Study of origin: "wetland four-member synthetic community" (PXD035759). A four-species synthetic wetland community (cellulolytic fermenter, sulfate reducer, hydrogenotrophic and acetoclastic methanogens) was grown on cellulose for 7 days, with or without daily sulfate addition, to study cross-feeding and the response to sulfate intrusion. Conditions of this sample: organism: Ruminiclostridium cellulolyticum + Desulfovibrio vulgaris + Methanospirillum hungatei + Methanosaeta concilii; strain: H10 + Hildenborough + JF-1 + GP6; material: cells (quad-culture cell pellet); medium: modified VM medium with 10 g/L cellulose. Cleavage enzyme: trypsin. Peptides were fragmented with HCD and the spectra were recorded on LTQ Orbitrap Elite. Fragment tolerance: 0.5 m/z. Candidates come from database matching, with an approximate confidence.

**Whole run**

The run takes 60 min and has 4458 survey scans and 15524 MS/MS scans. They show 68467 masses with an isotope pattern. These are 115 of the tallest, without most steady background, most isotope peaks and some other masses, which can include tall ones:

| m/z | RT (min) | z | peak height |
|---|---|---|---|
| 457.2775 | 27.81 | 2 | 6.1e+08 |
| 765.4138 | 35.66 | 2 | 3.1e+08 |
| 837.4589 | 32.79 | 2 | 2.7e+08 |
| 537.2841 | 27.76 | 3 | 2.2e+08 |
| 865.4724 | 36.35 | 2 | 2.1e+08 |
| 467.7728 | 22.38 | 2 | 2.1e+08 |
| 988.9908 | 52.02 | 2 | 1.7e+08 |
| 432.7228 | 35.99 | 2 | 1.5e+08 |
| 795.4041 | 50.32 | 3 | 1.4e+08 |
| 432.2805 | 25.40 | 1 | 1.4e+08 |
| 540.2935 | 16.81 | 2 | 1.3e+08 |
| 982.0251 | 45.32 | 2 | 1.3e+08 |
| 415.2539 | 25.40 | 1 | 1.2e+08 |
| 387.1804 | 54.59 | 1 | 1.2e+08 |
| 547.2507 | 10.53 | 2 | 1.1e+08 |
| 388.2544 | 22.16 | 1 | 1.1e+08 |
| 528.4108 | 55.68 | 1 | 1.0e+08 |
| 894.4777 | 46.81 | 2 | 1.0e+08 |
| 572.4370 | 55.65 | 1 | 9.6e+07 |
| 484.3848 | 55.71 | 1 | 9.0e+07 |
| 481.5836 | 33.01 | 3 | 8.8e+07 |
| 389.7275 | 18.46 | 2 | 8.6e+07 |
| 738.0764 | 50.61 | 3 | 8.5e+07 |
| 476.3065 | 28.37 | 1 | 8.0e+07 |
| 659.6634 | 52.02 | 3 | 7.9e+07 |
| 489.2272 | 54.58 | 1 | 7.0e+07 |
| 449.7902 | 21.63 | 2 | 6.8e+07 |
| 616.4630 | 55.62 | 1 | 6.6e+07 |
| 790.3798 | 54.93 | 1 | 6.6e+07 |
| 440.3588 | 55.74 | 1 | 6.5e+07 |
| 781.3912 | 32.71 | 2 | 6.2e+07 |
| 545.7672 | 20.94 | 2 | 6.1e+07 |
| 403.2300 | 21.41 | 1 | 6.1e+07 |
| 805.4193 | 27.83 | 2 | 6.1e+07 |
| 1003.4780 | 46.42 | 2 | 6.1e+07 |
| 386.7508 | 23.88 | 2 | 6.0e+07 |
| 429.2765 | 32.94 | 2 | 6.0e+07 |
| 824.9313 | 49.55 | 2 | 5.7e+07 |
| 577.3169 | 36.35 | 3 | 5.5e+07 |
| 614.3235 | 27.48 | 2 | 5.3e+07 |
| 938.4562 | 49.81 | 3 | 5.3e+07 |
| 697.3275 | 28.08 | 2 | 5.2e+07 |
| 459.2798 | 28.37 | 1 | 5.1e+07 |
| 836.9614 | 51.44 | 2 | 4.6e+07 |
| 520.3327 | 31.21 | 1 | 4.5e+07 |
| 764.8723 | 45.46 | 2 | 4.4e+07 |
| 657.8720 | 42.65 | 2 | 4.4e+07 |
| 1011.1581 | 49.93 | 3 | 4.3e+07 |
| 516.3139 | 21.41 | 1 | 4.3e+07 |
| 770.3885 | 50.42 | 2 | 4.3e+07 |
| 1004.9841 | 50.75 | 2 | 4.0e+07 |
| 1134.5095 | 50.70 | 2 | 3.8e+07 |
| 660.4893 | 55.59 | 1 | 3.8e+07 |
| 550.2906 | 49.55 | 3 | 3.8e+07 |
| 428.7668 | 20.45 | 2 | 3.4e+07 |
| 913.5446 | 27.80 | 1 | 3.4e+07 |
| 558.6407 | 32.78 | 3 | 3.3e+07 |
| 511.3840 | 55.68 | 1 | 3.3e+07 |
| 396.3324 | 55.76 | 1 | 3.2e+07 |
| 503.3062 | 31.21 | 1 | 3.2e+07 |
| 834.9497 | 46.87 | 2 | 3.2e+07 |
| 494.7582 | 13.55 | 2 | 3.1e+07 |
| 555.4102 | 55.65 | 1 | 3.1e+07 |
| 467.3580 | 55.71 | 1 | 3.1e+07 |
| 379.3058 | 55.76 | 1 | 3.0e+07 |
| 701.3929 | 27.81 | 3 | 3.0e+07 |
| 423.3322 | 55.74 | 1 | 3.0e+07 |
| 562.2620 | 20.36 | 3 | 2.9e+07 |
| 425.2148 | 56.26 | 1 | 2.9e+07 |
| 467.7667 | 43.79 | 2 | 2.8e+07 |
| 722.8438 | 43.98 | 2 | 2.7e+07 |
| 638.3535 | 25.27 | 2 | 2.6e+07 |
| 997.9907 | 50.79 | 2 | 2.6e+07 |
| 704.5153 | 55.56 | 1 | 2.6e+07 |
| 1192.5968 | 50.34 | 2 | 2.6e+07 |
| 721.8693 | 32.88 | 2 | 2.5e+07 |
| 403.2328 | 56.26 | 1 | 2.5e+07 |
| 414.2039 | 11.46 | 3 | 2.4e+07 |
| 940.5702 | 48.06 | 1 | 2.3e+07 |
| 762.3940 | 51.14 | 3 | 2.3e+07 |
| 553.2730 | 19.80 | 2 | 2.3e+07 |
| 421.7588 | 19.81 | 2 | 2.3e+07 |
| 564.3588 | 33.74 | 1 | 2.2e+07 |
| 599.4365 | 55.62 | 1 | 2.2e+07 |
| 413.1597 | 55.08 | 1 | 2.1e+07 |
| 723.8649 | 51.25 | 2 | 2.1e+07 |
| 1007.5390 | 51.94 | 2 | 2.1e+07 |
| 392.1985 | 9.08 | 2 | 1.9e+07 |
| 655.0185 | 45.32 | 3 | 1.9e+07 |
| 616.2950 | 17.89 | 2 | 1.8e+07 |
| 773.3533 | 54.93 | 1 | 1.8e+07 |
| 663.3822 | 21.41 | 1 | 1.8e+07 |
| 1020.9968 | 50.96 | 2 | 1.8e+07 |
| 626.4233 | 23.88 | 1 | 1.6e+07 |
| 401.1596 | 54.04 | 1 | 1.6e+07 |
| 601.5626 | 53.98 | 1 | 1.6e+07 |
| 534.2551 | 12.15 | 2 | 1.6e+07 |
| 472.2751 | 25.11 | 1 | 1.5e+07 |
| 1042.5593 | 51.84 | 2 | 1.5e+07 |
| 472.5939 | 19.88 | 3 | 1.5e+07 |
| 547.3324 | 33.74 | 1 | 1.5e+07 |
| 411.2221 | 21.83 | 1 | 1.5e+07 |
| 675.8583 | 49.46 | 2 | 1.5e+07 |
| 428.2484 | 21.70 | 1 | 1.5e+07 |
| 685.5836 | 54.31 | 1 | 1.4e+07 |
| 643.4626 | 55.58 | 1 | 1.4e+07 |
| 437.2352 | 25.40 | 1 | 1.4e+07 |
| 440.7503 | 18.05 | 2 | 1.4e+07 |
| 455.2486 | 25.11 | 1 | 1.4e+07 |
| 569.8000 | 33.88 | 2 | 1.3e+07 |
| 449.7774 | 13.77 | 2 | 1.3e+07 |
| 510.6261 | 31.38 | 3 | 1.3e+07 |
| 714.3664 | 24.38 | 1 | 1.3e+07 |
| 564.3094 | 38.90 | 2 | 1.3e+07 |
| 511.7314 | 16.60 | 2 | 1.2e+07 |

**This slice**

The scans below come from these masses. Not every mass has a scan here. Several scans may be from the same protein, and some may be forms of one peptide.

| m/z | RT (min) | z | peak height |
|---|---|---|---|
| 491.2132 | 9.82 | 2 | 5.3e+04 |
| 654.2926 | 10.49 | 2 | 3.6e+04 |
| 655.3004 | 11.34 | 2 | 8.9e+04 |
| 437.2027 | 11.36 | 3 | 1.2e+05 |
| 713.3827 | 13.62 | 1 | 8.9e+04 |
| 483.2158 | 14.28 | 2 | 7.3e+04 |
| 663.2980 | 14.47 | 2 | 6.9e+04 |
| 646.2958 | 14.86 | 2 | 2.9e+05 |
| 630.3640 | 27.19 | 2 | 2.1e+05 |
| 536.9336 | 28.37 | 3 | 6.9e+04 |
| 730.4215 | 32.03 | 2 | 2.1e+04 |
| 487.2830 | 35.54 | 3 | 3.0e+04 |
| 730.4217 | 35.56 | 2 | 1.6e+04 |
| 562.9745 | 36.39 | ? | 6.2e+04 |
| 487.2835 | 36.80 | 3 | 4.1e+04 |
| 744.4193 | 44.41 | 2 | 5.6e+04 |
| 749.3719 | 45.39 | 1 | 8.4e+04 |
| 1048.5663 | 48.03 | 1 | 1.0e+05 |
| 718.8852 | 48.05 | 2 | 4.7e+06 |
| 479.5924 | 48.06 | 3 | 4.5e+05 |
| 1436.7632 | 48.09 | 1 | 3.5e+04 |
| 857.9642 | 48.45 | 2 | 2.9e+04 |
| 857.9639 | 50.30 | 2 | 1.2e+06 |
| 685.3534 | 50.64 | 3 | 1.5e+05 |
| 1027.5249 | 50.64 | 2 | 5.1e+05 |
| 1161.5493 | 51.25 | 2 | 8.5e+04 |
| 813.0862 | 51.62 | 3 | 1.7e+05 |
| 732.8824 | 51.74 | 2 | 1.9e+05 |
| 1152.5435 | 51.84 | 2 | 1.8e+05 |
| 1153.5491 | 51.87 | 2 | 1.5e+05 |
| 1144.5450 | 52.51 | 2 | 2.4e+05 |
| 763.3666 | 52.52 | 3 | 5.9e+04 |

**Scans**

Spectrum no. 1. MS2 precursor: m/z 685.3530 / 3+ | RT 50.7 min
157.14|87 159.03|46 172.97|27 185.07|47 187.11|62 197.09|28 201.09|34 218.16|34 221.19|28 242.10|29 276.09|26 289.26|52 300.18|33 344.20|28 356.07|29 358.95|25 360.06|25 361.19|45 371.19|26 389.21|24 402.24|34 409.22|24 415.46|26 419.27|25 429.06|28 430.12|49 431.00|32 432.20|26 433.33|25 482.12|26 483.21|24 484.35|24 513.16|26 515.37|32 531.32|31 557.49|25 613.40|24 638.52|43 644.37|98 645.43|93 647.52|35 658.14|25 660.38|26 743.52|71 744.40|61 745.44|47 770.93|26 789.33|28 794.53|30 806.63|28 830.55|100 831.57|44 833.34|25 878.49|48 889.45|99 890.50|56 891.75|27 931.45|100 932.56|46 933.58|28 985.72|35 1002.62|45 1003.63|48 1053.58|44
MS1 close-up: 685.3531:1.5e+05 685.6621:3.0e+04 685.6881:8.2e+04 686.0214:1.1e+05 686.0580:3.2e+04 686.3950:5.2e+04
Best hit: ALGFAAENDYATSVELLAAK
Assignment confidence: 0.99
Close rivals: -
From: SLH domain-containing protein (Ccel_3398, B8I1Q1)
Assigned peaks: 157.14 -> a2; 185.07 -> b2; 218.16 -> y2; 242.10 -> b3; 289.26 -> y3; 371.19 -> b4-H2O; 389.21 -> b4; 402.24 -> y4; 515.37 -> y5; 531.32 -> b6; 644.37 -> y6; 647.52 -> b13-H2O²⁺; 660.38 -> b7; 743.52 -> y7; 830.55 -> y8; 831.57 -> y8+i; 833.34 -> y16²⁺; 889.45 -> b9; 890.50 -> b9+i; 931.45 -> y9; 932.56 -> y9+i; 1002.62 -> y10

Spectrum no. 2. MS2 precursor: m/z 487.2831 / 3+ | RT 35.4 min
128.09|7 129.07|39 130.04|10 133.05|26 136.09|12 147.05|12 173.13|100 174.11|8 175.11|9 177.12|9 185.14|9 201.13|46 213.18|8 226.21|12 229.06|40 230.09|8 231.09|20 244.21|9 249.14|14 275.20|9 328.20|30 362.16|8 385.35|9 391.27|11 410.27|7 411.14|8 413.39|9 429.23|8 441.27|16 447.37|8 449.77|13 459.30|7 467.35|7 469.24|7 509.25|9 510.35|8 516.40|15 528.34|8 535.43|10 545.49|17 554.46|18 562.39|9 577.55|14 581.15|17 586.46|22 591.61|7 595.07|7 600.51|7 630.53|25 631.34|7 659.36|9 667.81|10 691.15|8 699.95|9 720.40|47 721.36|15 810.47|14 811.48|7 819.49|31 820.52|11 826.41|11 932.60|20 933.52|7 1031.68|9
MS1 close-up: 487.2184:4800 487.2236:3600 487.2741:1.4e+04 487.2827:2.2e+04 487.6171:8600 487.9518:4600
Best hit: TVVEVLVGTDATKK
Assignment confidence: 0.99
Close rivals: -
From: SLH domain-containing protein (Ccel_3398, B8I1Q1)
Assigned peaks: 129.07 -> y1-H2O; 147.05 -> y1; 173.13 -> a2; 201.13 -> b2; 275.20 -> y2; 410.27 -> y8²⁺; 411.14 -> b4-H2O; 429.23 -> b4; 447.37 -> y4; 449.77 -> b9²⁺; 516.40 -> y10²⁺; 528.34 -> b5; 562.39 -> y5; 581.15 -> y11²⁺; 630.53 -> y12²⁺; 720.40 -> y7; 721.36 -> y7+i; 819.49 -> y8; 820.52 -> y8+i; 932.60 -> y9; 933.52 -> y9+i; 1031.68 -> y10

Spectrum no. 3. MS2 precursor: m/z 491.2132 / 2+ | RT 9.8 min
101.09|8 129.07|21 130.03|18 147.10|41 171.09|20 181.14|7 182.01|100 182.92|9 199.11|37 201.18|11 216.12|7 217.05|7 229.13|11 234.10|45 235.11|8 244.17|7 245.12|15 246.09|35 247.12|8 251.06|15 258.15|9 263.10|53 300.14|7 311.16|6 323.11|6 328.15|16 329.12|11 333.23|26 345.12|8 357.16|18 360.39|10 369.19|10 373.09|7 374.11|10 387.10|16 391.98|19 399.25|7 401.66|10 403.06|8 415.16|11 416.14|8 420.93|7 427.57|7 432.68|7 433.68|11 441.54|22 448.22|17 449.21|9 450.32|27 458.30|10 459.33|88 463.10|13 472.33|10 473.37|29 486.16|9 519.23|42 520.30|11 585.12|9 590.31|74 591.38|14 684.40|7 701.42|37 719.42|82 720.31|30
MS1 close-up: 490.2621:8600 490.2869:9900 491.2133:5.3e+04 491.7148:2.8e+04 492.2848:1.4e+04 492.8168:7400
Best hit: DM[Oxidation]EAADVSK
Assignment confidence: 0.99
Close rivals: -
From: SLH domain-containing protein (Ccel_3398, B8I1Q1)
Assigned peaks: 129.07 -> y1-H2O; 147.10 -> y1; 216.12 -> y2-H2O; 217.05 -> y2-NH3; 234.10 -> y2; 245.12 -> b2-H2O; 263.10 -> b2; 333.23 -> y3; 360.39 -> y7²⁺; 374.11 -> b3-H2O; 391.98 -> b3; 433.68 -> y8²⁺; 448.22 -> y4; 463.10 -> b4; 519.23 -> y5; 520.30 -> y5+i; 590.31 -> y6; 591.38 -> y6+i; 719.42 -> y7; 720.31 -> y7+i

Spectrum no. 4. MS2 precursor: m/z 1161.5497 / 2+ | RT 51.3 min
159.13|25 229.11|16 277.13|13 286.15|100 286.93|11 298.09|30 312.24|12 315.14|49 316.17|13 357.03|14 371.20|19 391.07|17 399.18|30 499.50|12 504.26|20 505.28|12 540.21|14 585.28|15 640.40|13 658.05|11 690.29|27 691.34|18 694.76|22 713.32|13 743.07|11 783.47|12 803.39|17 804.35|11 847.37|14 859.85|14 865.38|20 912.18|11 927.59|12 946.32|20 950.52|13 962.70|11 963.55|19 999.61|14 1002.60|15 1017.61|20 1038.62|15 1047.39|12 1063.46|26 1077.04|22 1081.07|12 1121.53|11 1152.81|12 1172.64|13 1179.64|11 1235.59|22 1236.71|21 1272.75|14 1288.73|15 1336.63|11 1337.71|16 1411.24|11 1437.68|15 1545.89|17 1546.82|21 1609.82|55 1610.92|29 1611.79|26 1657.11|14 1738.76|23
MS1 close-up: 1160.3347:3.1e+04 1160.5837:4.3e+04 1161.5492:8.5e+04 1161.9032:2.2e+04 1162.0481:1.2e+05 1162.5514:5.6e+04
Best hit: DLGIWQGDTTGDLM[Oxidation]LGEDLTR
Assignment confidence: 0.99
Close rivals: -
From: SLH domain-containing protein (Ccel_3398, B8I1Q1)
Assigned peaks: 159.13 -> imm W; 229.11 -> b2; 286.15 -> b3; 371.20 -> a4 or y3-H2O; 399.18 -> b4; 504.26 -> y4; 585.28 -> b5; 690.29 -> y6; 713.32 -> b6; 803.39 -> y7; 950.52 -> y8; 962.70 -> y17²⁺; 1047.39 -> y19²⁺; 1063.46 -> y9; 1152.81 -> parent-H2O²⁺; 1235.59 -> y11; 1236.71 -> y11+i; 1336.63 -> y12; 1437.68 -> y13; 1609.82 -> y15; 1610.92 -> y15+i

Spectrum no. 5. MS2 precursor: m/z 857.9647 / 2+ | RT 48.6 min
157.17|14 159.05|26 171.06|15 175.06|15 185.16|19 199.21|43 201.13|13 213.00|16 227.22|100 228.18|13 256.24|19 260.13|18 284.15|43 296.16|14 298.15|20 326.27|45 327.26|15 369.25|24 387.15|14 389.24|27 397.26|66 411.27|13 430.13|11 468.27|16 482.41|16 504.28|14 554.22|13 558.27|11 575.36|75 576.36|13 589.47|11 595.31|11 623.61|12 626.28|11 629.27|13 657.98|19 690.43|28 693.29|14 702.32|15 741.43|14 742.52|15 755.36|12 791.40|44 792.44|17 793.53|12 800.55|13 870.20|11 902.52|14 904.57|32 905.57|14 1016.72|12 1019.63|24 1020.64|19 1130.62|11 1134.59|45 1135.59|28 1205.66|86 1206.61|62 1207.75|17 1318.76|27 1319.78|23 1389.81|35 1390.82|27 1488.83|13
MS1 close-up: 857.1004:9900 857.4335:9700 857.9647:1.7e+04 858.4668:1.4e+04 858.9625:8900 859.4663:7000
Best hit: ILVAIADDITDADLTR
Assignment confidence: 0.99
Close rivals: -
From: SLH domain-containing protein (Ccel_3398, B8I1Q1)
Assigned peaks: 157.17 -> y1-H2O; 175.06 -> y1; 199.21 -> a2; 227.22 -> b2; 326.27 -> b3; 369.25 -> a4; 389.24 -> y3; 397.26 -> b4; 482.41 -> a5; 504.28 -> y4; 575.36 -> y5; 576.36 -> y5+i; 690.43 -> y6; 791.40 -> y7; 792.44 -> y7+i; 904.57 -> y8; 905.57 -> y8+i; 1019.63 -> y9; 1020.64 -> y9+i; 1134.59 -> y10; 1135.59 -> y10+i; 1205.66 -> y11; 1206.61 -> y11+i; 1318.76 -> y12; 1319.78 -> y12+i; 1389.81 -> y13; 1390.82 -> y13+i; 1488.83 -> y14

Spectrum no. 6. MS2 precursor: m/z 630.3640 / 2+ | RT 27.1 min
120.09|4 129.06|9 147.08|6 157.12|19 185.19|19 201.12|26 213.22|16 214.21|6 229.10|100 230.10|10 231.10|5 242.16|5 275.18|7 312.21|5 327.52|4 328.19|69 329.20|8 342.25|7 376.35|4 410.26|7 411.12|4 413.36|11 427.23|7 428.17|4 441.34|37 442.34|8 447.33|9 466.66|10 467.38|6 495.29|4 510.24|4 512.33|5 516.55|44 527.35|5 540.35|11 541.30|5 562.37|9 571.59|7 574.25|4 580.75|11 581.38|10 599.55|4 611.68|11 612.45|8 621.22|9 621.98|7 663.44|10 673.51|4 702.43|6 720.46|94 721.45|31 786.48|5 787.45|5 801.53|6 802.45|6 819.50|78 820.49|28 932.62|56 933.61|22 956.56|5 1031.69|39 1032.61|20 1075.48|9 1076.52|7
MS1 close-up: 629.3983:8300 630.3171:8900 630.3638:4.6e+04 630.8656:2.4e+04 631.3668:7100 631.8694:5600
Against scan 2, this peptide measures about 200.11 Da lighter. Recurring here: scan 2's y5, y7, y8, y8²⁺, y9, y10, y10²⁺ and y11²⁺. Moved by the same mass: scan 2's b4 to 229.10 (b2 here), b5 to 328.19 (b3 here).
Best hit: VEVLVGTDATKK
Assignment confidence: 0.99
Close rivals: -
From: SLH domain-containing protein (Ccel_3398, B8I1Q1)
Assigned peaks: 129.06 -> y1-H2O; 147.08 -> y1; 201.12 -> a2; 229.10 -> b2; 275.18 -> y2; 328.19 -> b3; 376.35 -> y3; 410.26 -> y8²⁺; 413.36 -> a4; 441.34 -> b4; 442.34 -> b4+i; 447.33 -> y4; 512.33 -> a5; 516.55 -> y10²⁺; 540.35 -> b5; 541.30 -> b5+i; 562.37 -> y5; 580.75 -> y11²⁺; 621.22 -> parent-H2O²⁺; 663.44 -> y6; 702.43 -> y7-H2O; 720.46 -> y7; 721.45 -> y7+i; 801.53 -> y8-H2O; 819.50 -> y8; 820.49 -> y8+i; 932.62 -> y9; 933.61 -> y9+i; 1031.69 -> y10; 1032.61 -> y10+i

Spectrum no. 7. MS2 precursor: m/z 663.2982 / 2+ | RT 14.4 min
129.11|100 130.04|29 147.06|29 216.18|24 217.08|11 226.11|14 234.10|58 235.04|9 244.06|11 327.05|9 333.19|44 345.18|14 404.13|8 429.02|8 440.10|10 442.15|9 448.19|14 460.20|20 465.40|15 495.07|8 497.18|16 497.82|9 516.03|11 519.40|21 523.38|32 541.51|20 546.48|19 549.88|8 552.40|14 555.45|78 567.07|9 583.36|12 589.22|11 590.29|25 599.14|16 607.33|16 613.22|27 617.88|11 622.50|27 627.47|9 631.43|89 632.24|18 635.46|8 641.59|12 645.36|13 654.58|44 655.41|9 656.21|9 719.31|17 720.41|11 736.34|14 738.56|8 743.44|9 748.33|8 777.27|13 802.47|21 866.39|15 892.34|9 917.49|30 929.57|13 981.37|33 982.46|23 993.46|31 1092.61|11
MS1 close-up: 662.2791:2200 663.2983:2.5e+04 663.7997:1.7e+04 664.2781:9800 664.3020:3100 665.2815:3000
Against scan 3, the neutral mass is about 344.17 Da heavier. Recurring here: that scan's y1, y2, y3, y4, y5, y6 and y7. Moved by the same mass: scan 3's b2 to 607.33 (b5 here), b3 to 736.34 (b6 here).
Best hit: TDKDM[Oxidation]EAADVSK
Assignment confidence: 0.99
Close rivals: -
From: SLH domain-containing protein (Ccel_3398, B8I1Q1)
Assigned peaks: 129.11 -> y1-H2O; 147.06 -> y1; 234.10 -> y2; 327.05 -> b3-H2O; 333.19 -> y3; 345.18 -> b3; 442.15 -> b4-H2O; 448.19 -> y4; 460.20 -> b4; 519.40 -> y5; 555.45 -> y10²⁺; 589.22 -> b5-H2O; 590.29 -> y6; 607.33 -> b5; 654.58 -> parent-H2O²⁺; 719.31 -> y7; 736.34 -> b6; 866.39 -> y8; 981.37 -> y9; 982.46 -> y9+i; 993.46 -> b9

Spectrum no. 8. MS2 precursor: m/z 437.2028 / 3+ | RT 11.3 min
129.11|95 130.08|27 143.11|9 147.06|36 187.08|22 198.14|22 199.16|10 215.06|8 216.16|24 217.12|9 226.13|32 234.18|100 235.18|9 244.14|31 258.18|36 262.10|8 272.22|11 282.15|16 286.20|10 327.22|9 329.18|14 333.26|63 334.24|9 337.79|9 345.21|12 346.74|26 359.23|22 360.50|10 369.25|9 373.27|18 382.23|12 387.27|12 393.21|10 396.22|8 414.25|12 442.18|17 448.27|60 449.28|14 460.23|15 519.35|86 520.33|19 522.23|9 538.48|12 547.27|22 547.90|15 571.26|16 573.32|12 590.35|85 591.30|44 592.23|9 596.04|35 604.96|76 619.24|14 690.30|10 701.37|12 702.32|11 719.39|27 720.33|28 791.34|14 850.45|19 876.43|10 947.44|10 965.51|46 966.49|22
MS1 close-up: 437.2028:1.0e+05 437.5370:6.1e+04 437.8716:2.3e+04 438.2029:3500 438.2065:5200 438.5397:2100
Relative to scan 7, this peptide measures about 16.00 Da lighter. Shared peaks include that scan's b4, y1, y2, y3, y4, y5, y6 and y7. Shifted by that mass, divided by the ion's charge: scan 7's b6 to 720.33, y8 to 850.45, y9 to 965.51, y10²⁺ to 547.27.
Best hit: TDKDMEAADVSK
Assignment confidence: 0.99
Close rivals: -
From: SLH domain-containing protein (Ccel_3398, B8I1Q1)
Assigned peaks: 129.11 -> y1-H2O; 147.06 -> y1; 216.16 -> y2-H2O; 234.18 -> y2; 327.22 -> b3-H2O; 333.26 -> y3; 345.21 -> b3; 360.50 -> y7²⁺ or b6²⁺; 387.27 -> b7-H2O²⁺; 396.22 -> b7²⁺; 448.27 -> y4; 449.28 -> y4+i; 460.23 -> b4; 519.35 -> y5; 520.33 -> y5+i; 547.27 -> y10²⁺; 590.35 -> y6; 604.96 -> y11²⁺; 719.39 -> y7; 720.33 -> b6; 791.34 -> b7; 850.45 -> y8; 965.51 -> y9; 966.49 -> y9+i

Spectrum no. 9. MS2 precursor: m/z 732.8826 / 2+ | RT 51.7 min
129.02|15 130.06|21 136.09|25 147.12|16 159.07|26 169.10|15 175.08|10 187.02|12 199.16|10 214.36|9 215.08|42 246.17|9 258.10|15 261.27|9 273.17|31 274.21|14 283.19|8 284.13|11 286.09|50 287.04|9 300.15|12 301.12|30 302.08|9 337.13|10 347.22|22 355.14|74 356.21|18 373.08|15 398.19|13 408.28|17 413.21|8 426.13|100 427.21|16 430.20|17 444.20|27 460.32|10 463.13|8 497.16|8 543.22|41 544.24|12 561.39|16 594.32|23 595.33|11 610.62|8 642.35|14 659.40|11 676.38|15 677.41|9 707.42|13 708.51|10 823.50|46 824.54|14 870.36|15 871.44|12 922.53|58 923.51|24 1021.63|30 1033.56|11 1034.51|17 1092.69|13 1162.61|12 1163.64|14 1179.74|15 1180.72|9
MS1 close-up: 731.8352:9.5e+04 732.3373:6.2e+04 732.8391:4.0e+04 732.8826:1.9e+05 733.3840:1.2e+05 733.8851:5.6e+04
Best hit: [Formyl]-DAASAVVFDTLTVK
Assignment confidence: 0.90
Close rivals: -
From: SLH domain-containing protein (Ccel_3398, B8I1Q1)
Assigned peaks: 129.02 -> y1-H2O; 130.06 -> y1-NH3; 147.12 -> y1; 187.02 -> a2; 215.08 -> b2; 246.17 -> y2; 258.10 -> a3; 286.09 -> b3; 347.22 -> y3; 355.14 -> b4-H2O; 356.21 -> b4-H2O+i; 373.08 -> b4; 426.13 -> b5-H2O; 427.21 -> b5-H2O+i; 444.20 -> b5; 460.32 -> y4; 543.22 -> b6; 544.24 -> b6+i; 561.39 -> y5; 642.35 -> b7; 659.40 -> y6-NH3; 676.38 -> y6; 823.50 -> y7; 824.54 -> y7+i; 922.53 -> y8; 923.51 -> y8+i; 1021.63 -> y9; 1092.69 -> y10; 1162.61 -> y11-NH3; 1179.74 -> y11; 1180.72 -> y11+i

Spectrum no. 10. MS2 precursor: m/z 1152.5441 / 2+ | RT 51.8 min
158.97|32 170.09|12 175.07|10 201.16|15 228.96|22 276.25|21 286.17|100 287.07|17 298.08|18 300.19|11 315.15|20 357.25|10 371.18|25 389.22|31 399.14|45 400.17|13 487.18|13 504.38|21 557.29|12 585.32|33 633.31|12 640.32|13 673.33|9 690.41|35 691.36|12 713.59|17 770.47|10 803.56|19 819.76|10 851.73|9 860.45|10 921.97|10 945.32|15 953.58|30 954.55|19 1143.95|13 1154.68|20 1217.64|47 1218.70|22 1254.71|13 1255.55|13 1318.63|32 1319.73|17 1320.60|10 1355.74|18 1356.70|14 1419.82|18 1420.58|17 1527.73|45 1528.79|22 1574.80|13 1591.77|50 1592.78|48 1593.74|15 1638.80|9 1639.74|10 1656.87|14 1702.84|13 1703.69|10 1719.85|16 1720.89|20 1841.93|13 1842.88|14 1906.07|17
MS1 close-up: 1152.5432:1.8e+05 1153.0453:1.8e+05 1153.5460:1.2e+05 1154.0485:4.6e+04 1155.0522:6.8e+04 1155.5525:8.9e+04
Relative to scan 4, the neutral mass is about 18.01 Da lighter. The peaks in common include that scan's b3, b4, b5, b6, y4, y6 and y7. Shifted by that mass, divided by the ion's charge: that scan's y11 to 1217.64, y12 to 1318.63, y13 to 1419.82, y15 to 1591.77, y17²⁺ to 953.58.
Best hit: DLGIWQGDTTGD[Dehydrated]LM[Oxidation]LGEDLTR
Assignment confidence: 0.85
Close rivals: -
From: SLH domain-containing protein (Ccel_3398, B8I1Q1)
Assigned peaks: 158.97 -> imm W; 175.07 -> y1; 201.16 -> a2; 276.25 -> y2; 286.17 -> b3; 371.18 -> a4 or y3-H2O; 389.22 -> y3; 399.14 -> b4; 400.17 -> b4+i; 504.38 -> y4; 557.29 -> a5; 585.32 -> b5; 633.31 -> y5; 673.33 -> y6-NH3; 690.41 -> y6; 691.36 -> y6+i; 713.59 -> b6; 770.47 -> b7; 803.56 -> y7; 860.45 -> y16²⁺; 953.58 -> y17²⁺; 1217.64 -> y11; 1218.70 -> y11+i; 1318.63 -> y12; 1319.73 -> y12+i; 1419.82 -> y13; 1574.80 -> y15-NH3; 1591.77 -> y15; 1592.78 -> y15+i; 1702.84 -> y16-NH3; 1703.69 -> y16-NH3+i; 1719.85 -> y16; 1720.89 -> y16+i

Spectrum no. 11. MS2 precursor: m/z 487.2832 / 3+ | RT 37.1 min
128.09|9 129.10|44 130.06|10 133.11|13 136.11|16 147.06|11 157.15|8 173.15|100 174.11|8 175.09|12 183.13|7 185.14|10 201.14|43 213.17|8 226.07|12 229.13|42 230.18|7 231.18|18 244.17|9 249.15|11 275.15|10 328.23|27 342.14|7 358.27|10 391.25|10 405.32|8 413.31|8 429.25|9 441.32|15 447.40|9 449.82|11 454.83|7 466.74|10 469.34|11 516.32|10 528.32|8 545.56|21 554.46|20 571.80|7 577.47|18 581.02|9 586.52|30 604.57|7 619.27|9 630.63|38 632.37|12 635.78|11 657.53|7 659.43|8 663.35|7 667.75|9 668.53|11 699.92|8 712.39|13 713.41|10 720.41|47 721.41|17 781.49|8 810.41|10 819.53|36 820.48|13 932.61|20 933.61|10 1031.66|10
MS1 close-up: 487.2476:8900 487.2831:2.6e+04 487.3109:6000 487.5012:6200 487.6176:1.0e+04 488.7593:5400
Same precursor as scan 2, but 2 min later. Recurring here: scan 2's y4, y7, y8, y9, y10, y10²⁺, y11²⁺ and y12²⁺.
Best hit: TVVEVLVGTDATKK
Assignment confidence: 0.99
Close rivals: -
From: SLH domain-containing protein (Ccel_3398, B8I1Q1)
Assigned peaks: 129.10 -> y1-H2O; 147.06 -> y1; 173.15 -> a2; 183.13 -> b2-H2O; 201.14 -> b2; 275.15 -> y2; 358.27 -> y3-H2O; 429.25 -> b4; 447.40 -> y4; 449.82 -> b9²⁺; 466.74 -> y9²⁺; 516.32 -> y10²⁺; 528.32 -> b5; 571.80 -> y11-H2O²⁺; 581.02 -> y11²⁺; 630.63 -> y12²⁺; 657.53 -> b13²⁺; 663.35 -> y6; 720.41 -> y7; 721.41 -> y7+i; 819.53 -> y8; 820.48 -> y8+i; 932.61 -> y9; 933.61 -> y9+i; 1031.66 -> y10

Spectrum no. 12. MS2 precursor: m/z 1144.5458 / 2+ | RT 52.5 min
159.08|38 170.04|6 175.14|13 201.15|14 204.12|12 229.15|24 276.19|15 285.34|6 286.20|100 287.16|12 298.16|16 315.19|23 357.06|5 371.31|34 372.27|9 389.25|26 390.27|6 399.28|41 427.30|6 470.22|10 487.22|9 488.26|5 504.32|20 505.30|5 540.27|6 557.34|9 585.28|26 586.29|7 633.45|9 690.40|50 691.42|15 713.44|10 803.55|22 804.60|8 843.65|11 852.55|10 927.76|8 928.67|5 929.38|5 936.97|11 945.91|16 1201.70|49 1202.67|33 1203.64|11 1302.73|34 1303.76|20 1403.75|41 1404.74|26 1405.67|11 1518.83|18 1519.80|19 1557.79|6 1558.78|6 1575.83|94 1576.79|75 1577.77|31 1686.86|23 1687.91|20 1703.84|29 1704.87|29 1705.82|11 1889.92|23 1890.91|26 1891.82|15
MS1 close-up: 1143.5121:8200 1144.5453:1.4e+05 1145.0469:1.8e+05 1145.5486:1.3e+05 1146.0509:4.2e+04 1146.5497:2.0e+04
Against scan 10, this peptide measures about 16.00 Da lighter. Shared peaks include that scan's b6, y1, y2, y3, y4, y5, y6 and y7. Shifted by that mass: that scan's y11 to 1201.70, y12 to 1302.73, y13 to 1403.75, y15 to 1575.83, y16 to 1703.84.
Best hit: DLGIWQGDTTGD[Dehydrated]LMLGEDLTR
Assignment confidence: 0.85
Close rivals: -
From: SLH domain-containing protein (Ccel_3398, B8I1Q1)
Assigned peaks: 159.08 -> imm W; 175.14 -> y1; 201.15 -> a2; 229.15 -> b2; 276.19 -> y2; 286.20 -> b3; 371.31 -> a4 or y3-H2O; 389.25 -> y3; 390.27 -> y3+i; 399.28 -> b4; 487.22 -> y4-NH3; 504.32 -> y4; 505.30 -> y4+i; 557.34 -> a5; 585.28 -> b5; 586.29 -> b5+i; 633.45 -> y5; 690.40 -> y6; 691.42 -> y6+i; 713.44 -> b6; 803.55 -> y7; 804.60 -> y7+i; 843.65 -> y16-H2O²⁺; 852.55 -> y16²⁺; 1201.70 -> y11; 1202.67 -> y11+i; 1302.73 -> y12; 1303.76 -> y12+i; 1403.75 -> y13; 1404.74 -> y13+i; 1518.83 -> y14; 1519.80 -> y14+i; 1557.79 -> y15-H2O; 1575.83 -> y15; 1576.79 -> y15+i; 1686.86 -> y16-NH3; 1687.91 -> y16-NH3+i; 1703.84 -> y16; 1704.87 -> y16+i; 1889.92 -> y17; 1890.91 -> y17+i

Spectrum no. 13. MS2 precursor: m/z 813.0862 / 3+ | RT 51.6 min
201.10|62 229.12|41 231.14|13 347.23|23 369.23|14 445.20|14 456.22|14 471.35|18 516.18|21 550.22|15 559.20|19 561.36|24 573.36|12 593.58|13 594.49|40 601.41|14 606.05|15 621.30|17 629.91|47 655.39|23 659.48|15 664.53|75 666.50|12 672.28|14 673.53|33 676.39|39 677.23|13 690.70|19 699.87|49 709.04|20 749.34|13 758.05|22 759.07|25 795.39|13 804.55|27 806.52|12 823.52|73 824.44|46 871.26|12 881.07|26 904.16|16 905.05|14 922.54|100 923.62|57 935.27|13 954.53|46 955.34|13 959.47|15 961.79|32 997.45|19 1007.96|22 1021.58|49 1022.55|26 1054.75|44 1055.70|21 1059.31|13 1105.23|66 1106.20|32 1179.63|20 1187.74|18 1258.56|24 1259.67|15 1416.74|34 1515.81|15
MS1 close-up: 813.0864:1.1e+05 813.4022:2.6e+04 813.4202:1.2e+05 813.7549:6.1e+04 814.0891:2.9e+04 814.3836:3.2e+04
Relative to scan 9, this peptide measures about 972.49 Da heavier. Recurring here: that scan's y3, y5, y6, y7, y8, y9 and y11. Moved by the same mass: scan 9's b3 to 1258.56 (b12 here), b5 to 1416.74 (b14 here), b6 to 1515.81 (b15 here).
Best hit: DITDADLTRDAASAVVFDTLTVK
Assignment confidence: 0.99
Close rivals: -
From: SLH domain-containing protein (Ccel_3398, B8I1Q1)
Assigned peaks: 201.10 -> a2; 229.12 -> b2; 347.23 -> y3; 445.20 -> b4; 516.18 -> b5; 561.36 -> y5; 594.49 -> b11²⁺; 629.91 -> b12²⁺; 664.53 -> b13-H2O²⁺; 673.53 -> b13²⁺; 676.39 -> y6; 677.23 -> y6+i; 699.87 -> b14-H2O²⁺; 709.04 -> b14²⁺; 749.34 -> b15-H2O²⁺; 823.52 -> y7; 824.44 -> y7+i; 904.16 -> y17²⁺; 922.54 -> y8; 923.62 -> y8+i; 961.79 -> y18²⁺; 997.45 -> y19²⁺; 1021.58 -> y9; 1022.55 -> y9+i; 1054.75 -> y20²⁺; 1105.23 -> y21²⁺; 1179.63 -> y11; 1258.56 -> b12; 1259.67 -> b12+i; 1416.74 -> b14; 1515.81 -> b15

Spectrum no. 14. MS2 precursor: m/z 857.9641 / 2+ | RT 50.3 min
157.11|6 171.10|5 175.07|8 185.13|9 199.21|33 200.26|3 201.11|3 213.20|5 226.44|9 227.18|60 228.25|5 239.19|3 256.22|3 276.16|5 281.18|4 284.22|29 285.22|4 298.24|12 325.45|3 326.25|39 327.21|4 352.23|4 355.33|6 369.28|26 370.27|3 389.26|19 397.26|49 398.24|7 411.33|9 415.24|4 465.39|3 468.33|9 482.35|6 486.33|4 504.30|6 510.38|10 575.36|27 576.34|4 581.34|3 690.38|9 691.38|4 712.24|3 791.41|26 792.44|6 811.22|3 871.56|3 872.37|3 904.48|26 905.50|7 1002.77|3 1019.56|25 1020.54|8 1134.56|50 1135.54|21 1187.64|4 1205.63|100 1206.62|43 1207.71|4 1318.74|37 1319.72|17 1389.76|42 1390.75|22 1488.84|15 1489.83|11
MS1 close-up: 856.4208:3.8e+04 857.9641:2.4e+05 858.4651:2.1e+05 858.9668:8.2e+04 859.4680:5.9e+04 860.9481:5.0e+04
The same precursor as scan 5, but 2 min later. Shared peaks include that scan's y7, y8, y9, y10, y11, y12, y13 and y14.
Best hit: ILVAIADDITDADLTR
Assignment confidence: 0.99
Close rivals: -
From: SLH domain-containing protein (Ccel_3398, B8I1Q1)
Assigned peaks: 157.11 -> y1-H2O; 175.07 -> y1; 199.21 -> a2; 227.18 -> b2; 276.16 -> y2; 298.24 -> a3; 326.25 -> b3; 369.28 -> a4; 389.26 -> y3; 397.26 -> b4; 398.24 -> b4+i; 482.35 -> a5; 486.33 -> y4-H2O; 504.30 -> y4; 510.38 -> b5; 575.36 -> y5; 576.34 -> y5+i; 581.34 -> b6; 690.38 -> y6; 691.38 -> y6+i; 791.41 -> y7; 792.44 -> y7+i; 904.48 -> y8; 905.50 -> y8+i; 1019.56 -> y9; 1020.54 -> y9+i; 1134.56 -> y10; 1135.54 -> y10+i; 1187.64 -> y11-H2O; 1205.63 -> y11; 1206.62 -> y11+i; 1318.74 -> y12; 1319.72 -> y12+i; 1389.76 -> y13; 1390.75 -> y13+i; 1488.84 -> y14; 1489.83 -> y14+i

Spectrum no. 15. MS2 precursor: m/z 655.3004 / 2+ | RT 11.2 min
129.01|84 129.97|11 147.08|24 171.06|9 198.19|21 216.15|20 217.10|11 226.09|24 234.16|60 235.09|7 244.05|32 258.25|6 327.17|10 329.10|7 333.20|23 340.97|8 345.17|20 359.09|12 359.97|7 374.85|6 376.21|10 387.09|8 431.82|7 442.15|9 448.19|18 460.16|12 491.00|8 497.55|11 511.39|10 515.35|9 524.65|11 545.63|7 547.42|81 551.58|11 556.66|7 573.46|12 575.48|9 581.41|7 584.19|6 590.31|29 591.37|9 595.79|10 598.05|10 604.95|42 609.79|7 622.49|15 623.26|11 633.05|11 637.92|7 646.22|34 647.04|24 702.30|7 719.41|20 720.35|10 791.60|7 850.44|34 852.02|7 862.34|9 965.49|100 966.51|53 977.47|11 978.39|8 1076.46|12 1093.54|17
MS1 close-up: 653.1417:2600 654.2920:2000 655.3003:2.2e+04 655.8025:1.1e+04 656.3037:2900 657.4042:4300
Same neutral mass as scan 8, in a different charge state and at about the same time. Shared peaks include that scan's y3, y4, y6, y7, y8, y9, y10²⁺ and y11²⁺.
Best hit: TDKDMEAADVSK
Assignment confidence: 0.99
Close rivals: -
From: SLH domain-containing protein (Ccel_3398, B8I1Q1)
Assigned peaks: 129.01 -> y1-H2O; 147.08 -> y1; 216.15 -> y2-H2O; 234.16 -> y2; 327.17 -> b3-H2O; 333.20 -> y3; 345.17 -> b3; 431.82 -> b8²⁺; 442.15 -> b4-H2O; 448.19 -> y4; 460.16 -> b4; 547.42 -> y10²⁺; 590.31 -> y6; 604.95 -> y11²⁺; 646.22 -> parent-H2O²⁺; 719.41 -> y7; 850.44 -> y8; 862.34 -> b8; 965.49 -> y9; 966.51 -> y9+i; 977.47 -> b9; 978.39 -> b9+i; 1076.46 -> b10; 1093.54 -> y10

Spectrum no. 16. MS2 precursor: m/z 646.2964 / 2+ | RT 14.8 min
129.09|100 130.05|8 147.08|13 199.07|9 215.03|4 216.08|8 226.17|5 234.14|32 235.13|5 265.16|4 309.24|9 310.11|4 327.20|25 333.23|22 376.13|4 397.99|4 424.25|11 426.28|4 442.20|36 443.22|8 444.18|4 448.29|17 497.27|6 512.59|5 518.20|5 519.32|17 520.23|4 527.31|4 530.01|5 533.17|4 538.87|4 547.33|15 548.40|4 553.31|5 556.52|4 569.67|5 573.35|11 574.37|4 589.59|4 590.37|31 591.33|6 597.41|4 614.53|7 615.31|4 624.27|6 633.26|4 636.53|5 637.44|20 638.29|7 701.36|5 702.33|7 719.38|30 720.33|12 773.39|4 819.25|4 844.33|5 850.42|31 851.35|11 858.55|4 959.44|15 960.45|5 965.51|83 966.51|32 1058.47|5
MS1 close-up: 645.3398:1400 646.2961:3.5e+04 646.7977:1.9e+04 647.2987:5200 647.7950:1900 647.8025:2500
Against scan 15, this peptide measures about 18.01 Da lighter. Shared peaks include that scan's y2, y3, y4, y6, y7, y8, y9 and y10²⁺. Moved by the same mass: scan 15's b3 to 327.20, b4 to 442.20, b8 to 844.33, b9 to 959.44, b10 to 1058.47.
Best hit: TD[Dehydrated]KDMEAADVSK
Assignment confidence: 0.65
Close rivals: T[Dehydrated]DKDMEAADVSK [0.25]
Too few site-determining ions to place the modification firmly.
From: SLH domain-containing protein (Ccel_3398, B8I1Q1)
Assigned peaks, taking the likeliest candidate: 129.09 -> y1-H2O; 147.08 -> y1; 199.07 -> b2; 216.08 -> y2-H2O; 234.14 -> y2; 309.24 -> b3-H2O; 327.20 -> b3; 333.23 -> y3; 424.25 -> b4-H2O; 442.20 -> b4; 443.22 -> b4+i; 448.29 -> y4; 519.32 -> y5; 520.23 -> y5+i; 547.33 -> y10²⁺; 573.35 -> b5 or y6-NH3; 590.37 -> y6; 591.33 -> y6+i; 637.44 -> parent-H2O²⁺; 701.36 -> y7-H2O; 719.38 -> y7; 720.33 -> y7+i; 773.39 -> b7; 844.33 -> b8; 850.42 -> y8; 851.35 -> y8+i; 959.44 -> b9; 960.45 -> b9+i; 965.51 -> y9; 966.51 -> y9+i; 1058.47 -> b10

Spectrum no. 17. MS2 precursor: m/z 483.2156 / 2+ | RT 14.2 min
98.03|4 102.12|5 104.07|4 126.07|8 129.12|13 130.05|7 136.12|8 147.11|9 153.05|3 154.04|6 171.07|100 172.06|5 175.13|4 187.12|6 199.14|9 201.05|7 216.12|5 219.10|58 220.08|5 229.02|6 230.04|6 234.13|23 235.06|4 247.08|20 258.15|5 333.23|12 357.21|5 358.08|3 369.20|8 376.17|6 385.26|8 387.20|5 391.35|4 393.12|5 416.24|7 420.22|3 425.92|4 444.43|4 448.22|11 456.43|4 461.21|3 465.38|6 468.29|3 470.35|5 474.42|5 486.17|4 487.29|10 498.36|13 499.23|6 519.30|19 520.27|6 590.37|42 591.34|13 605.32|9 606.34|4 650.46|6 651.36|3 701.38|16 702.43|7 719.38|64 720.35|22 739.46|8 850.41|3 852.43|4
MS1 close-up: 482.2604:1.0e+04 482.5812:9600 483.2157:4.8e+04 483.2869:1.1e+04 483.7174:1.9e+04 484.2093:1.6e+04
Compared with scan 3, the neutral mass is about 16.00 Da lighter. Shared peaks include scan 3's y1, y2, y3, y4, y5, y6 and y7. Moved by the same mass: scan 3's b2 to 247.08, b3 to 376.17.
Best hit: DMEAADVSK
Assignment confidence: 0.99
Close rivals: -
From: SLH domain-containing protein (Ccel_3398, B8I1Q1)
Assigned peaks: 104.07 -> imm M; 129.12 -> y1-H2O; 147.11 -> y1; 219.10 -> a2; 229.02 -> b2-H2O; 234.13 -> y2; 247.08 -> b2; 333.23 -> y3; 376.17 -> b3; 448.22 -> y4; 519.30 -> y5; 520.27 -> y5+i; 590.37 -> y6; 591.34 -> y6+i; 701.38 -> y7-H2O; 719.38 -> y7; 720.35 -> y7+i; 850.41 -> y8

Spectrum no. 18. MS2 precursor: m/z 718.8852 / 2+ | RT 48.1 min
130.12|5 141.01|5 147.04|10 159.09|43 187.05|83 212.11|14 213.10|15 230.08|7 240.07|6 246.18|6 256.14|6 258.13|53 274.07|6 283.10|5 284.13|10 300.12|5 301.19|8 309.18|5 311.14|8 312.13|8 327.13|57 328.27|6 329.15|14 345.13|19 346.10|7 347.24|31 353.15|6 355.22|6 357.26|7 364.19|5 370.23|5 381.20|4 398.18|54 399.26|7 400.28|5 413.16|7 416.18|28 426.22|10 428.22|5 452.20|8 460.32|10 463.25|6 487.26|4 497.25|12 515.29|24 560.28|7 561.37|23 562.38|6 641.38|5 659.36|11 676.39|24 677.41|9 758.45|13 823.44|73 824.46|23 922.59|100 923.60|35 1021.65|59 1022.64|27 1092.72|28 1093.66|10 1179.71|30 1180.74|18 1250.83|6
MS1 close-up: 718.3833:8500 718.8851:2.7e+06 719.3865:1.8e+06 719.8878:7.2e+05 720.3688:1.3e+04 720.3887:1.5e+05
Relative to scan 9, this peptide measures about 27.99 Da lighter. Shared peaks include that scan's y4, y5, y6, y7, y8, y9, y10 and y11. Shifted by that mass: that scan's b2 to 187.05, b3 to 258.13, b4 to 345.13, b5 to 416.18, b6 to 515.29.
Best hit: DAASAVVFDTLTVK
Assignment confidence: 0.99
Close rivals: -
From: SLH domain-containing protein (Ccel_3398, B8I1Q1)
Assigned peaks: 130.12 -> y1-NH3; 147.04 -> y1; 159.09 -> a2; 187.05 -> b2; 230.08 -> a3; 240.07 -> b3-H2O; 246.18 -> y2; 258.13 -> b3; 327.13 -> b4-H2O; 329.15 -> y3-H2O; 345.13 -> b4; 347.24 -> y3; 398.18 -> b5-H2O; 399.26 -> b5-H2O+i; 416.18 -> b5; 460.32 -> y4; 487.26 -> a6; 497.25 -> b6-H2O; 515.29 -> b6; 561.37 -> y5; 562.38 -> y5+i; 659.36 -> y6-NH3; 676.39 -> y6; 677.41 -> y6+i; 823.44 -> y7; 824.46 -> y7+i; 922.59 -> y8; 923.60 -> y8+i; 1021.65 -> y9; 1022.64 -> y9+i; 1092.72 -> y10; 1093.66 -> y10+i; 1179.71 -> y11; 1180.74 -> y11+i; 1250.83 -> y12

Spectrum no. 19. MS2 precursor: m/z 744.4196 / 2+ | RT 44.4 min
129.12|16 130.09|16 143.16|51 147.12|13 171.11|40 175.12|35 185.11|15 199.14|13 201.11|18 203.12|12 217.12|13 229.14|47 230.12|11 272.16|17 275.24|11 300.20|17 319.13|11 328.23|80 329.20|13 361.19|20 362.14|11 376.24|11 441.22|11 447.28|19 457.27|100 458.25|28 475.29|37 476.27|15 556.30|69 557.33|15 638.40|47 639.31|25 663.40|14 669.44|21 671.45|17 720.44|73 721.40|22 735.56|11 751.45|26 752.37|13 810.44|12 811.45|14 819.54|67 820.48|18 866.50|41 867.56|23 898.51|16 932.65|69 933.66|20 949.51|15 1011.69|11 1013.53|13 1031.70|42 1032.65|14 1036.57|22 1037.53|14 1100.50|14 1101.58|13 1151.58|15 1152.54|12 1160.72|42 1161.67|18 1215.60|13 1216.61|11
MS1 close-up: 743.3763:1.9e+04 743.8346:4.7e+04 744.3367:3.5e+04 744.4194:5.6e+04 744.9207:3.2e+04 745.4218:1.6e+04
Against scan 11, this peptide measures about 28.00 Da heavier. Shared peaks include that scan's y1, y2, y4, y6, y7, y8, y9 and y10. Shifted by that mass: that scan's b2 to 229.14, b4 to 457.27, b5 to 556.30.
Best hit: [Formyl]-TVVEVLVGTDATKK
Assignment confidence: 0.90
Close rivals: -
From: SLH domain-containing protein (Ccel_3398, B8I1Q1)
Assigned peaks: 129.12 -> y1-H2O; 147.12 -> y1; 201.11 -> a2; 229.14 -> b2; 275.24 -> y2; 300.20 -> a3; 328.23 -> b3; 376.24 -> y3; 447.28 -> y4; 457.27 -> b4; 458.25 -> b4+i; 556.30 -> b5; 557.33 -> b5+i; 663.40 -> y6; 669.44 -> b6; 720.44 -> y7; 721.40 -> y7+i; 735.56 -> parent-H2O²⁺; 819.54 -> y8; 820.48 -> y8+i; 932.65 -> y9; 933.66 -> y9+i; 1031.70 -> y10; 1032.65 -> y10+i; 1160.72 -> y11; 1161.67 -> y11+i

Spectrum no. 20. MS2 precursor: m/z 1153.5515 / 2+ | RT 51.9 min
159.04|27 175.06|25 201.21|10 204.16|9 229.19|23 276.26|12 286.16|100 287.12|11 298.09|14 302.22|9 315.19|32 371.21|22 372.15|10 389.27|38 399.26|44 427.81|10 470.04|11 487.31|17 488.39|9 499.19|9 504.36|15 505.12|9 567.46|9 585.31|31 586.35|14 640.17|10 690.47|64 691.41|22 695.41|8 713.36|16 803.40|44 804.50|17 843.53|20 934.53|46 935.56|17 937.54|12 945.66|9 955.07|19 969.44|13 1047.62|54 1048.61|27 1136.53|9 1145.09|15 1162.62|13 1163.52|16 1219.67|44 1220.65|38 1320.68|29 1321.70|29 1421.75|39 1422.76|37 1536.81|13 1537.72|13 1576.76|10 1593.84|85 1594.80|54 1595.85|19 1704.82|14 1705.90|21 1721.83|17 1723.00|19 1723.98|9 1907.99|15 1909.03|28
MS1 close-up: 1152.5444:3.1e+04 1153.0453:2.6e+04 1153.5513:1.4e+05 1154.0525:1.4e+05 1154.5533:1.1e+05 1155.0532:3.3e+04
Against scan 4, the neutral mass is about 16.00 Da lighter. The peaks in common include scan 4's b2, b3, b4, b5, b6, y4, y6 and y7. Shifted by that mass: that scan's y8 to 934.53, y9 to 1047.62, y11 to 1219.67, y12 to 1320.68, y13 to 1421.75.
Best hit: DLGIWQGDTTGDLMLGEDLTR
Assignment confidence: 0.99
Close rivals: -
From: SLH domain-containing protein (Ccel_3398, B8I1Q1)
Assigned peaks: 159.04 -> imm W; 175.06 -> y1; 201.21 -> a2; 229.19 -> b2; 276.26 -> y2; 286.16 -> b3; 371.21 -> a4 or y3-H2O; 389.27 -> y3; 399.26 -> b4; 487.31 -> y4-NH3; 504.36 -> y4; 567.46 -> b5-H2O; 585.31 -> b5; 586.35 -> b5+i; 690.47 -> y6; 691.41 -> y6+i; 695.41 -> b6-H2O; 713.36 -> b6; 803.40 -> y7; 804.50 -> y7+i; 934.53 -> y8; 935.56 -> y8+i; 945.66 -> y17-H2O²⁺; 969.44 -> b9-NH3; 1047.62 -> y9; 1048.61 -> y9+i; 1162.62 -> y10; 1219.67 -> y11; 1220.65 -> y11+i; 1320.68 -> y12; 1321.70 -> y12+i; 1421.75 -> y13; 1422.76 -> y13+i; 1536.81 -> y14; 1537.72 -> y14+i; 1576.76 -> y15-NH3; 1593.84 -> y15; 1594.80 -> y15+i; 1704.82 -> y16-NH3; 1721.83 -> y16; 1723.00 -> y16+i; 1907.99 -> y17

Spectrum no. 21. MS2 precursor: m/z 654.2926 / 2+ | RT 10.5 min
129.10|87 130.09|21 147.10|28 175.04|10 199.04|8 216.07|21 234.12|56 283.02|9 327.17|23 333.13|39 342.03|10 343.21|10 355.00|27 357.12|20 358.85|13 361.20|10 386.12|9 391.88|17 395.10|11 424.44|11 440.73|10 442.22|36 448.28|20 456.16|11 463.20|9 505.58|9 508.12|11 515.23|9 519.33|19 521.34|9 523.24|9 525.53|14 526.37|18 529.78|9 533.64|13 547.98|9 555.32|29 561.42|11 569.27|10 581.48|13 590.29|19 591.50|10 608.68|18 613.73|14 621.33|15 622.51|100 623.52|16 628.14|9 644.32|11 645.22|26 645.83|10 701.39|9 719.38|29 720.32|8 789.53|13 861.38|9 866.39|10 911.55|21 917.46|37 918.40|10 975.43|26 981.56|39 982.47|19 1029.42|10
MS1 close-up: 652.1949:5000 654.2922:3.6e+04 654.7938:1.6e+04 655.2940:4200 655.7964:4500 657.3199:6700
Relative to scan 7, this peptide measures about 18.01 Da lighter. Recurring here: scan 7's y3, y4, y5, y6, y7, y8, y9 and y10²⁺. Moved by the same mass: scan 7's b3 to 327.17, b4 to 442.22, b9 to 975.43.
Best hit: TD[Dehydrated]KDM[Oxidation]EAADVSK
Assignment confidence: 0.65
Close rivals: T[Dehydrated]DKDM[Oxidation]EAADVSK [0.25]
Too few site-determining ions to place the modification firmly.
From: SLH domain-containing protein (Ccel_3398, B8I1Q1)
Assigned peaks, taking the likeliest candidate: 129.10 -> y1-H2O; 147.10 -> y1; 199.04 -> b2; 234.12 -> y2; 327.17 -> b3; 333.13 -> y3; 442.22 -> b4; 448.28 -> y4; 519.33 -> y5; 555.32 -> y10²⁺; 590.29 -> y6; 645.22 -> parent-H2O²⁺; 719.38 -> y7; 720.32 -> y7+i; 866.39 -> y8; 975.43 -> b9; 981.56 -> y9; 982.47 -> y9+i

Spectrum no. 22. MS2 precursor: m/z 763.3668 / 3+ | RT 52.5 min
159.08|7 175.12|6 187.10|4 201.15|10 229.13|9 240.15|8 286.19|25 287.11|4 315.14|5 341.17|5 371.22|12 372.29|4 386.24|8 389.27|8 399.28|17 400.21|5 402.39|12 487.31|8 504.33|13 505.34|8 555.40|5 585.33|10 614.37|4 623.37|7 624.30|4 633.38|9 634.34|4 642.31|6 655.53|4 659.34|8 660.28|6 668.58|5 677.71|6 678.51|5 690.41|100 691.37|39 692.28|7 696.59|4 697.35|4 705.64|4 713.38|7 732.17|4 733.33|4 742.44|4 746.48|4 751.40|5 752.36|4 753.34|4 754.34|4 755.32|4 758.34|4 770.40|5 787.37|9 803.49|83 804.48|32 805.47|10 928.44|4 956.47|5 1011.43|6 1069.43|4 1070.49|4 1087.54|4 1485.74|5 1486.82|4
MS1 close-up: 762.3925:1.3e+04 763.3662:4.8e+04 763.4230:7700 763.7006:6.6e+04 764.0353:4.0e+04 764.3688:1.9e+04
The same neutral mass as scan 12, in a different charge state and at about the same time. Shared peaks include that scan's b5, b6, y1, y3, y4, y5, y6 and y7.
Best hit: DLGIWQGDTTGD[Dehydrated]LMLGEDLTR
Assignment confidence: 0.60
Close rivals: DLGIWQGD[Dehydrated]TTGDLMLGEDLTR [0.15]; DLGIWQGDT[Dehydrated]TGDLMLGEDLTR [0.05]; DLGIWQGDTT[Dehydrated]GDLMLGEDLTR [0.05]
Too few site-determining ions to place the modification firmly.
From: SLH domain-containing protein (Ccel_3398, B8I1Q1)
Assigned peaks, taking the likeliest candidate: 159.08 -> imm W; 175.12 -> y1; 201.15 -> a2; 229.13 -> b2; 286.19 -> b3; 371.22 -> y3-H2O or a4; 389.27 -> y3; 399.28 -> b4; 400.21 -> b4+i; 402.39 -> y7²⁺; 487.31 -> y4-NH3; 504.33 -> y4; 585.33 -> b5; 633.38 -> y5; 634.34 -> y5+i; 690.41 -> y6; 691.37 -> y6+i; 713.38 -> b6; 742.44 -> a7; 753.34 -> b7-NH3; 770.40 -> b7; 803.49 -> y7; 804.48 -> y7+i; 1070.49 -> b10-NH3; 1087.54 -> b10; 1485.74 -> b14; 1486.82 -> b14+i

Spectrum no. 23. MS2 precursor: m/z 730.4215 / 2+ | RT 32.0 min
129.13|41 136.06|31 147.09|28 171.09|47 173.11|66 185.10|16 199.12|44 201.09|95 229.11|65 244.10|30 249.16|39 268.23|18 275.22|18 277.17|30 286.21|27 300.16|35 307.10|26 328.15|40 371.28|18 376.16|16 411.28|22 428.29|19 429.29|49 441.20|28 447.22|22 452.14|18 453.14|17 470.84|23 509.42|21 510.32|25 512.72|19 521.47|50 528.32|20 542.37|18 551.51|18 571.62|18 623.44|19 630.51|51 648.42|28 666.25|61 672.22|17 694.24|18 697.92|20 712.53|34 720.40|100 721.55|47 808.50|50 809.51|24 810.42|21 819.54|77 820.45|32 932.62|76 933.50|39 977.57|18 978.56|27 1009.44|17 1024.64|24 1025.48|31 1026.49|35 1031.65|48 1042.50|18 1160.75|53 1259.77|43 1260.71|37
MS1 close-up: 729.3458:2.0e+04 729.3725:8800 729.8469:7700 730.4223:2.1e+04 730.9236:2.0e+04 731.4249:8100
Same neutral mass as scan 11, at another charge, but 5 min earlier. Recurring here: scan 11's y1, y2, y4, y7, y8, y9, y10 and y12²⁺.
Best hit: TVVEVLVGTDATKK
Assignment confidence: 0.99
Close rivals: -
From: SLH domain-containing protein (Ccel_3398, B8I1Q1)
Assigned peaks: 129.13 -> y1-H2O; 147.09 -> y1; 173.11 -> a2; 201.09 -> b2; 275.22 -> y2; 300.16 -> b3; 376.16 -> y3; 411.28 -> b4-H2O; 429.29 -> b4; 447.22 -> y4; 510.32 -> b5-H2O; 528.32 -> b5; 623.44 -> b6-H2O; 630.51 -> y12²⁺; 720.40 -> y7; 819.54 -> y8; 820.45 -> y8+i; 932.62 -> y9; 933.50 -> y9+i; 1031.65 -> y10; 1160.75 -> y11; 1259.77 -> y12; 1260.71 -> y12+i

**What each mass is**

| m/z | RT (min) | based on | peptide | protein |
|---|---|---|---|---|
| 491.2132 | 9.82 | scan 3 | DM[Oxidation]EAADVSK | SLH domain-containing protein (B8I1Q1) |
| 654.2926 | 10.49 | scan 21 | TD[Dehydrated]KDM[Oxidation]EAADVSK (site uncertain) | SLH domain-containing protein (B8I1Q1) |
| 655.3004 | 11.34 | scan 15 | TDKDMEAADVSK | SLH domain-containing protein (B8I1Q1) |
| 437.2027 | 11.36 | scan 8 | TDKDMEAADVSK | SLH domain-containing protein (B8I1Q1) |
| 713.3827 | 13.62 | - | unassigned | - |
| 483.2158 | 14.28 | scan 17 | DMEAADVSK | SLH domain-containing protein (B8I1Q1) |
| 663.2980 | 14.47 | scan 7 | TDKDM[Oxidation]EAADVSK | SLH domain-containing protein (B8I1Q1) |
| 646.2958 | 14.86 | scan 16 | TD[Dehydrated]KDMEAADVSK (site uncertain) | SLH domain-containing protein (B8I1Q1) |
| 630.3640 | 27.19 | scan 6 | VEVLVGTDATKK | SLH domain-containing protein (B8I1Q1) |
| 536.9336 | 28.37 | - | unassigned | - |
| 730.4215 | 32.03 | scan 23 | TVVEVLVGTDATKK | SLH domain-containing protein (B8I1Q1) |
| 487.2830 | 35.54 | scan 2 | TVVEVLVGTDATKK | SLH domain-containing protein (B8I1Q1) |
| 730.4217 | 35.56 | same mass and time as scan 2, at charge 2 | TVVEVLVGTDATKK | SLH domain-containing protein (B8I1Q1) |
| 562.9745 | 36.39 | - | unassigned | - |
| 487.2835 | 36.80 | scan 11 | TVVEVLVGTDATKK | SLH domain-containing protein (B8I1Q1) |
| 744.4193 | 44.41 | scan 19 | [Formyl]-TVVEVLVGTDATKK | SLH domain-containing protein (B8I1Q1) |
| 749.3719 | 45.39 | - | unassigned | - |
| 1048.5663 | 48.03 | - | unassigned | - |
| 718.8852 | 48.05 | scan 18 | DAASAVVFDTLTVK | SLH domain-containing protein (B8I1Q1) |
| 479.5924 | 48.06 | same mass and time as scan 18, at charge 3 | DAASAVVFDTLTVK | SLH domain-containing protein (B8I1Q1) |
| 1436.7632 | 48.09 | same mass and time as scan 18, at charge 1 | DAASAVVFDTLTVK | SLH domain-containing protein (B8I1Q1) |
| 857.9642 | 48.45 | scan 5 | ILVAIADDITDADLTR | SLH domain-containing protein (B8I1Q1) |
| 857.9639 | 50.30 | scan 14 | ILVAIADDITDADLTR | SLH domain-containing protein (B8I1Q1) |
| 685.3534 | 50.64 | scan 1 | ALGFAAENDYATSVELLAAK | SLH domain-containing protein (B8I1Q1) |
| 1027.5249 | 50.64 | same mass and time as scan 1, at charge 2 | ALGFAAENDYATSVELLAAK | SLH domain-containing protein (B8I1Q1) |
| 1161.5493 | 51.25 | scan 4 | DLGIWQGDTTGDLM[Oxidation]LGEDLTR | SLH domain-containing protein (B8I1Q1) |
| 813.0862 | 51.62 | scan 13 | DITDADLTRDAASAVVFDTLTVK | SLH domain-containing protein (B8I1Q1) |
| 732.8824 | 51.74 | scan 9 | [Formyl]-DAASAVVFDTLTVK | SLH domain-containing protein (B8I1Q1) |
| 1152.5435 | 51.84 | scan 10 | DLGIWQGDTTGD[Dehydrated]LM[Oxidation]LGEDLTR | SLH domain-containing protein (B8I1Q1) |
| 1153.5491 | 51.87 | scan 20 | DLGIWQGDTTGDLMLGEDLTR | SLH domain-containing protein (B8I1Q1) |
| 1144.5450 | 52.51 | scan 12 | DLGIWQGDTTGD[Dehydrated]LMLGEDLTR | SLH domain-containing protein (B8I1Q1) |
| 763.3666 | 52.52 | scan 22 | DLGIWQGDTTGD[Dehydrated]LMLGEDLTR (site uncertain) | SLH domain-containing protein (B8I1Q1) |

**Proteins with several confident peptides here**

- Scans 1, 2, 3, 4, 5, 6, 7, 8, 9, 10, 11, 12, 13, 14, 15, 16, 17, 18, 19, 20, 21, 22 and 23: 9 peptides of SLH domain-containing protein (Ccel_3398, B8I1Q1). These scans cover residues 42-62, 77-88, 140-159, 164-193 and 200-213 of its 974 residues.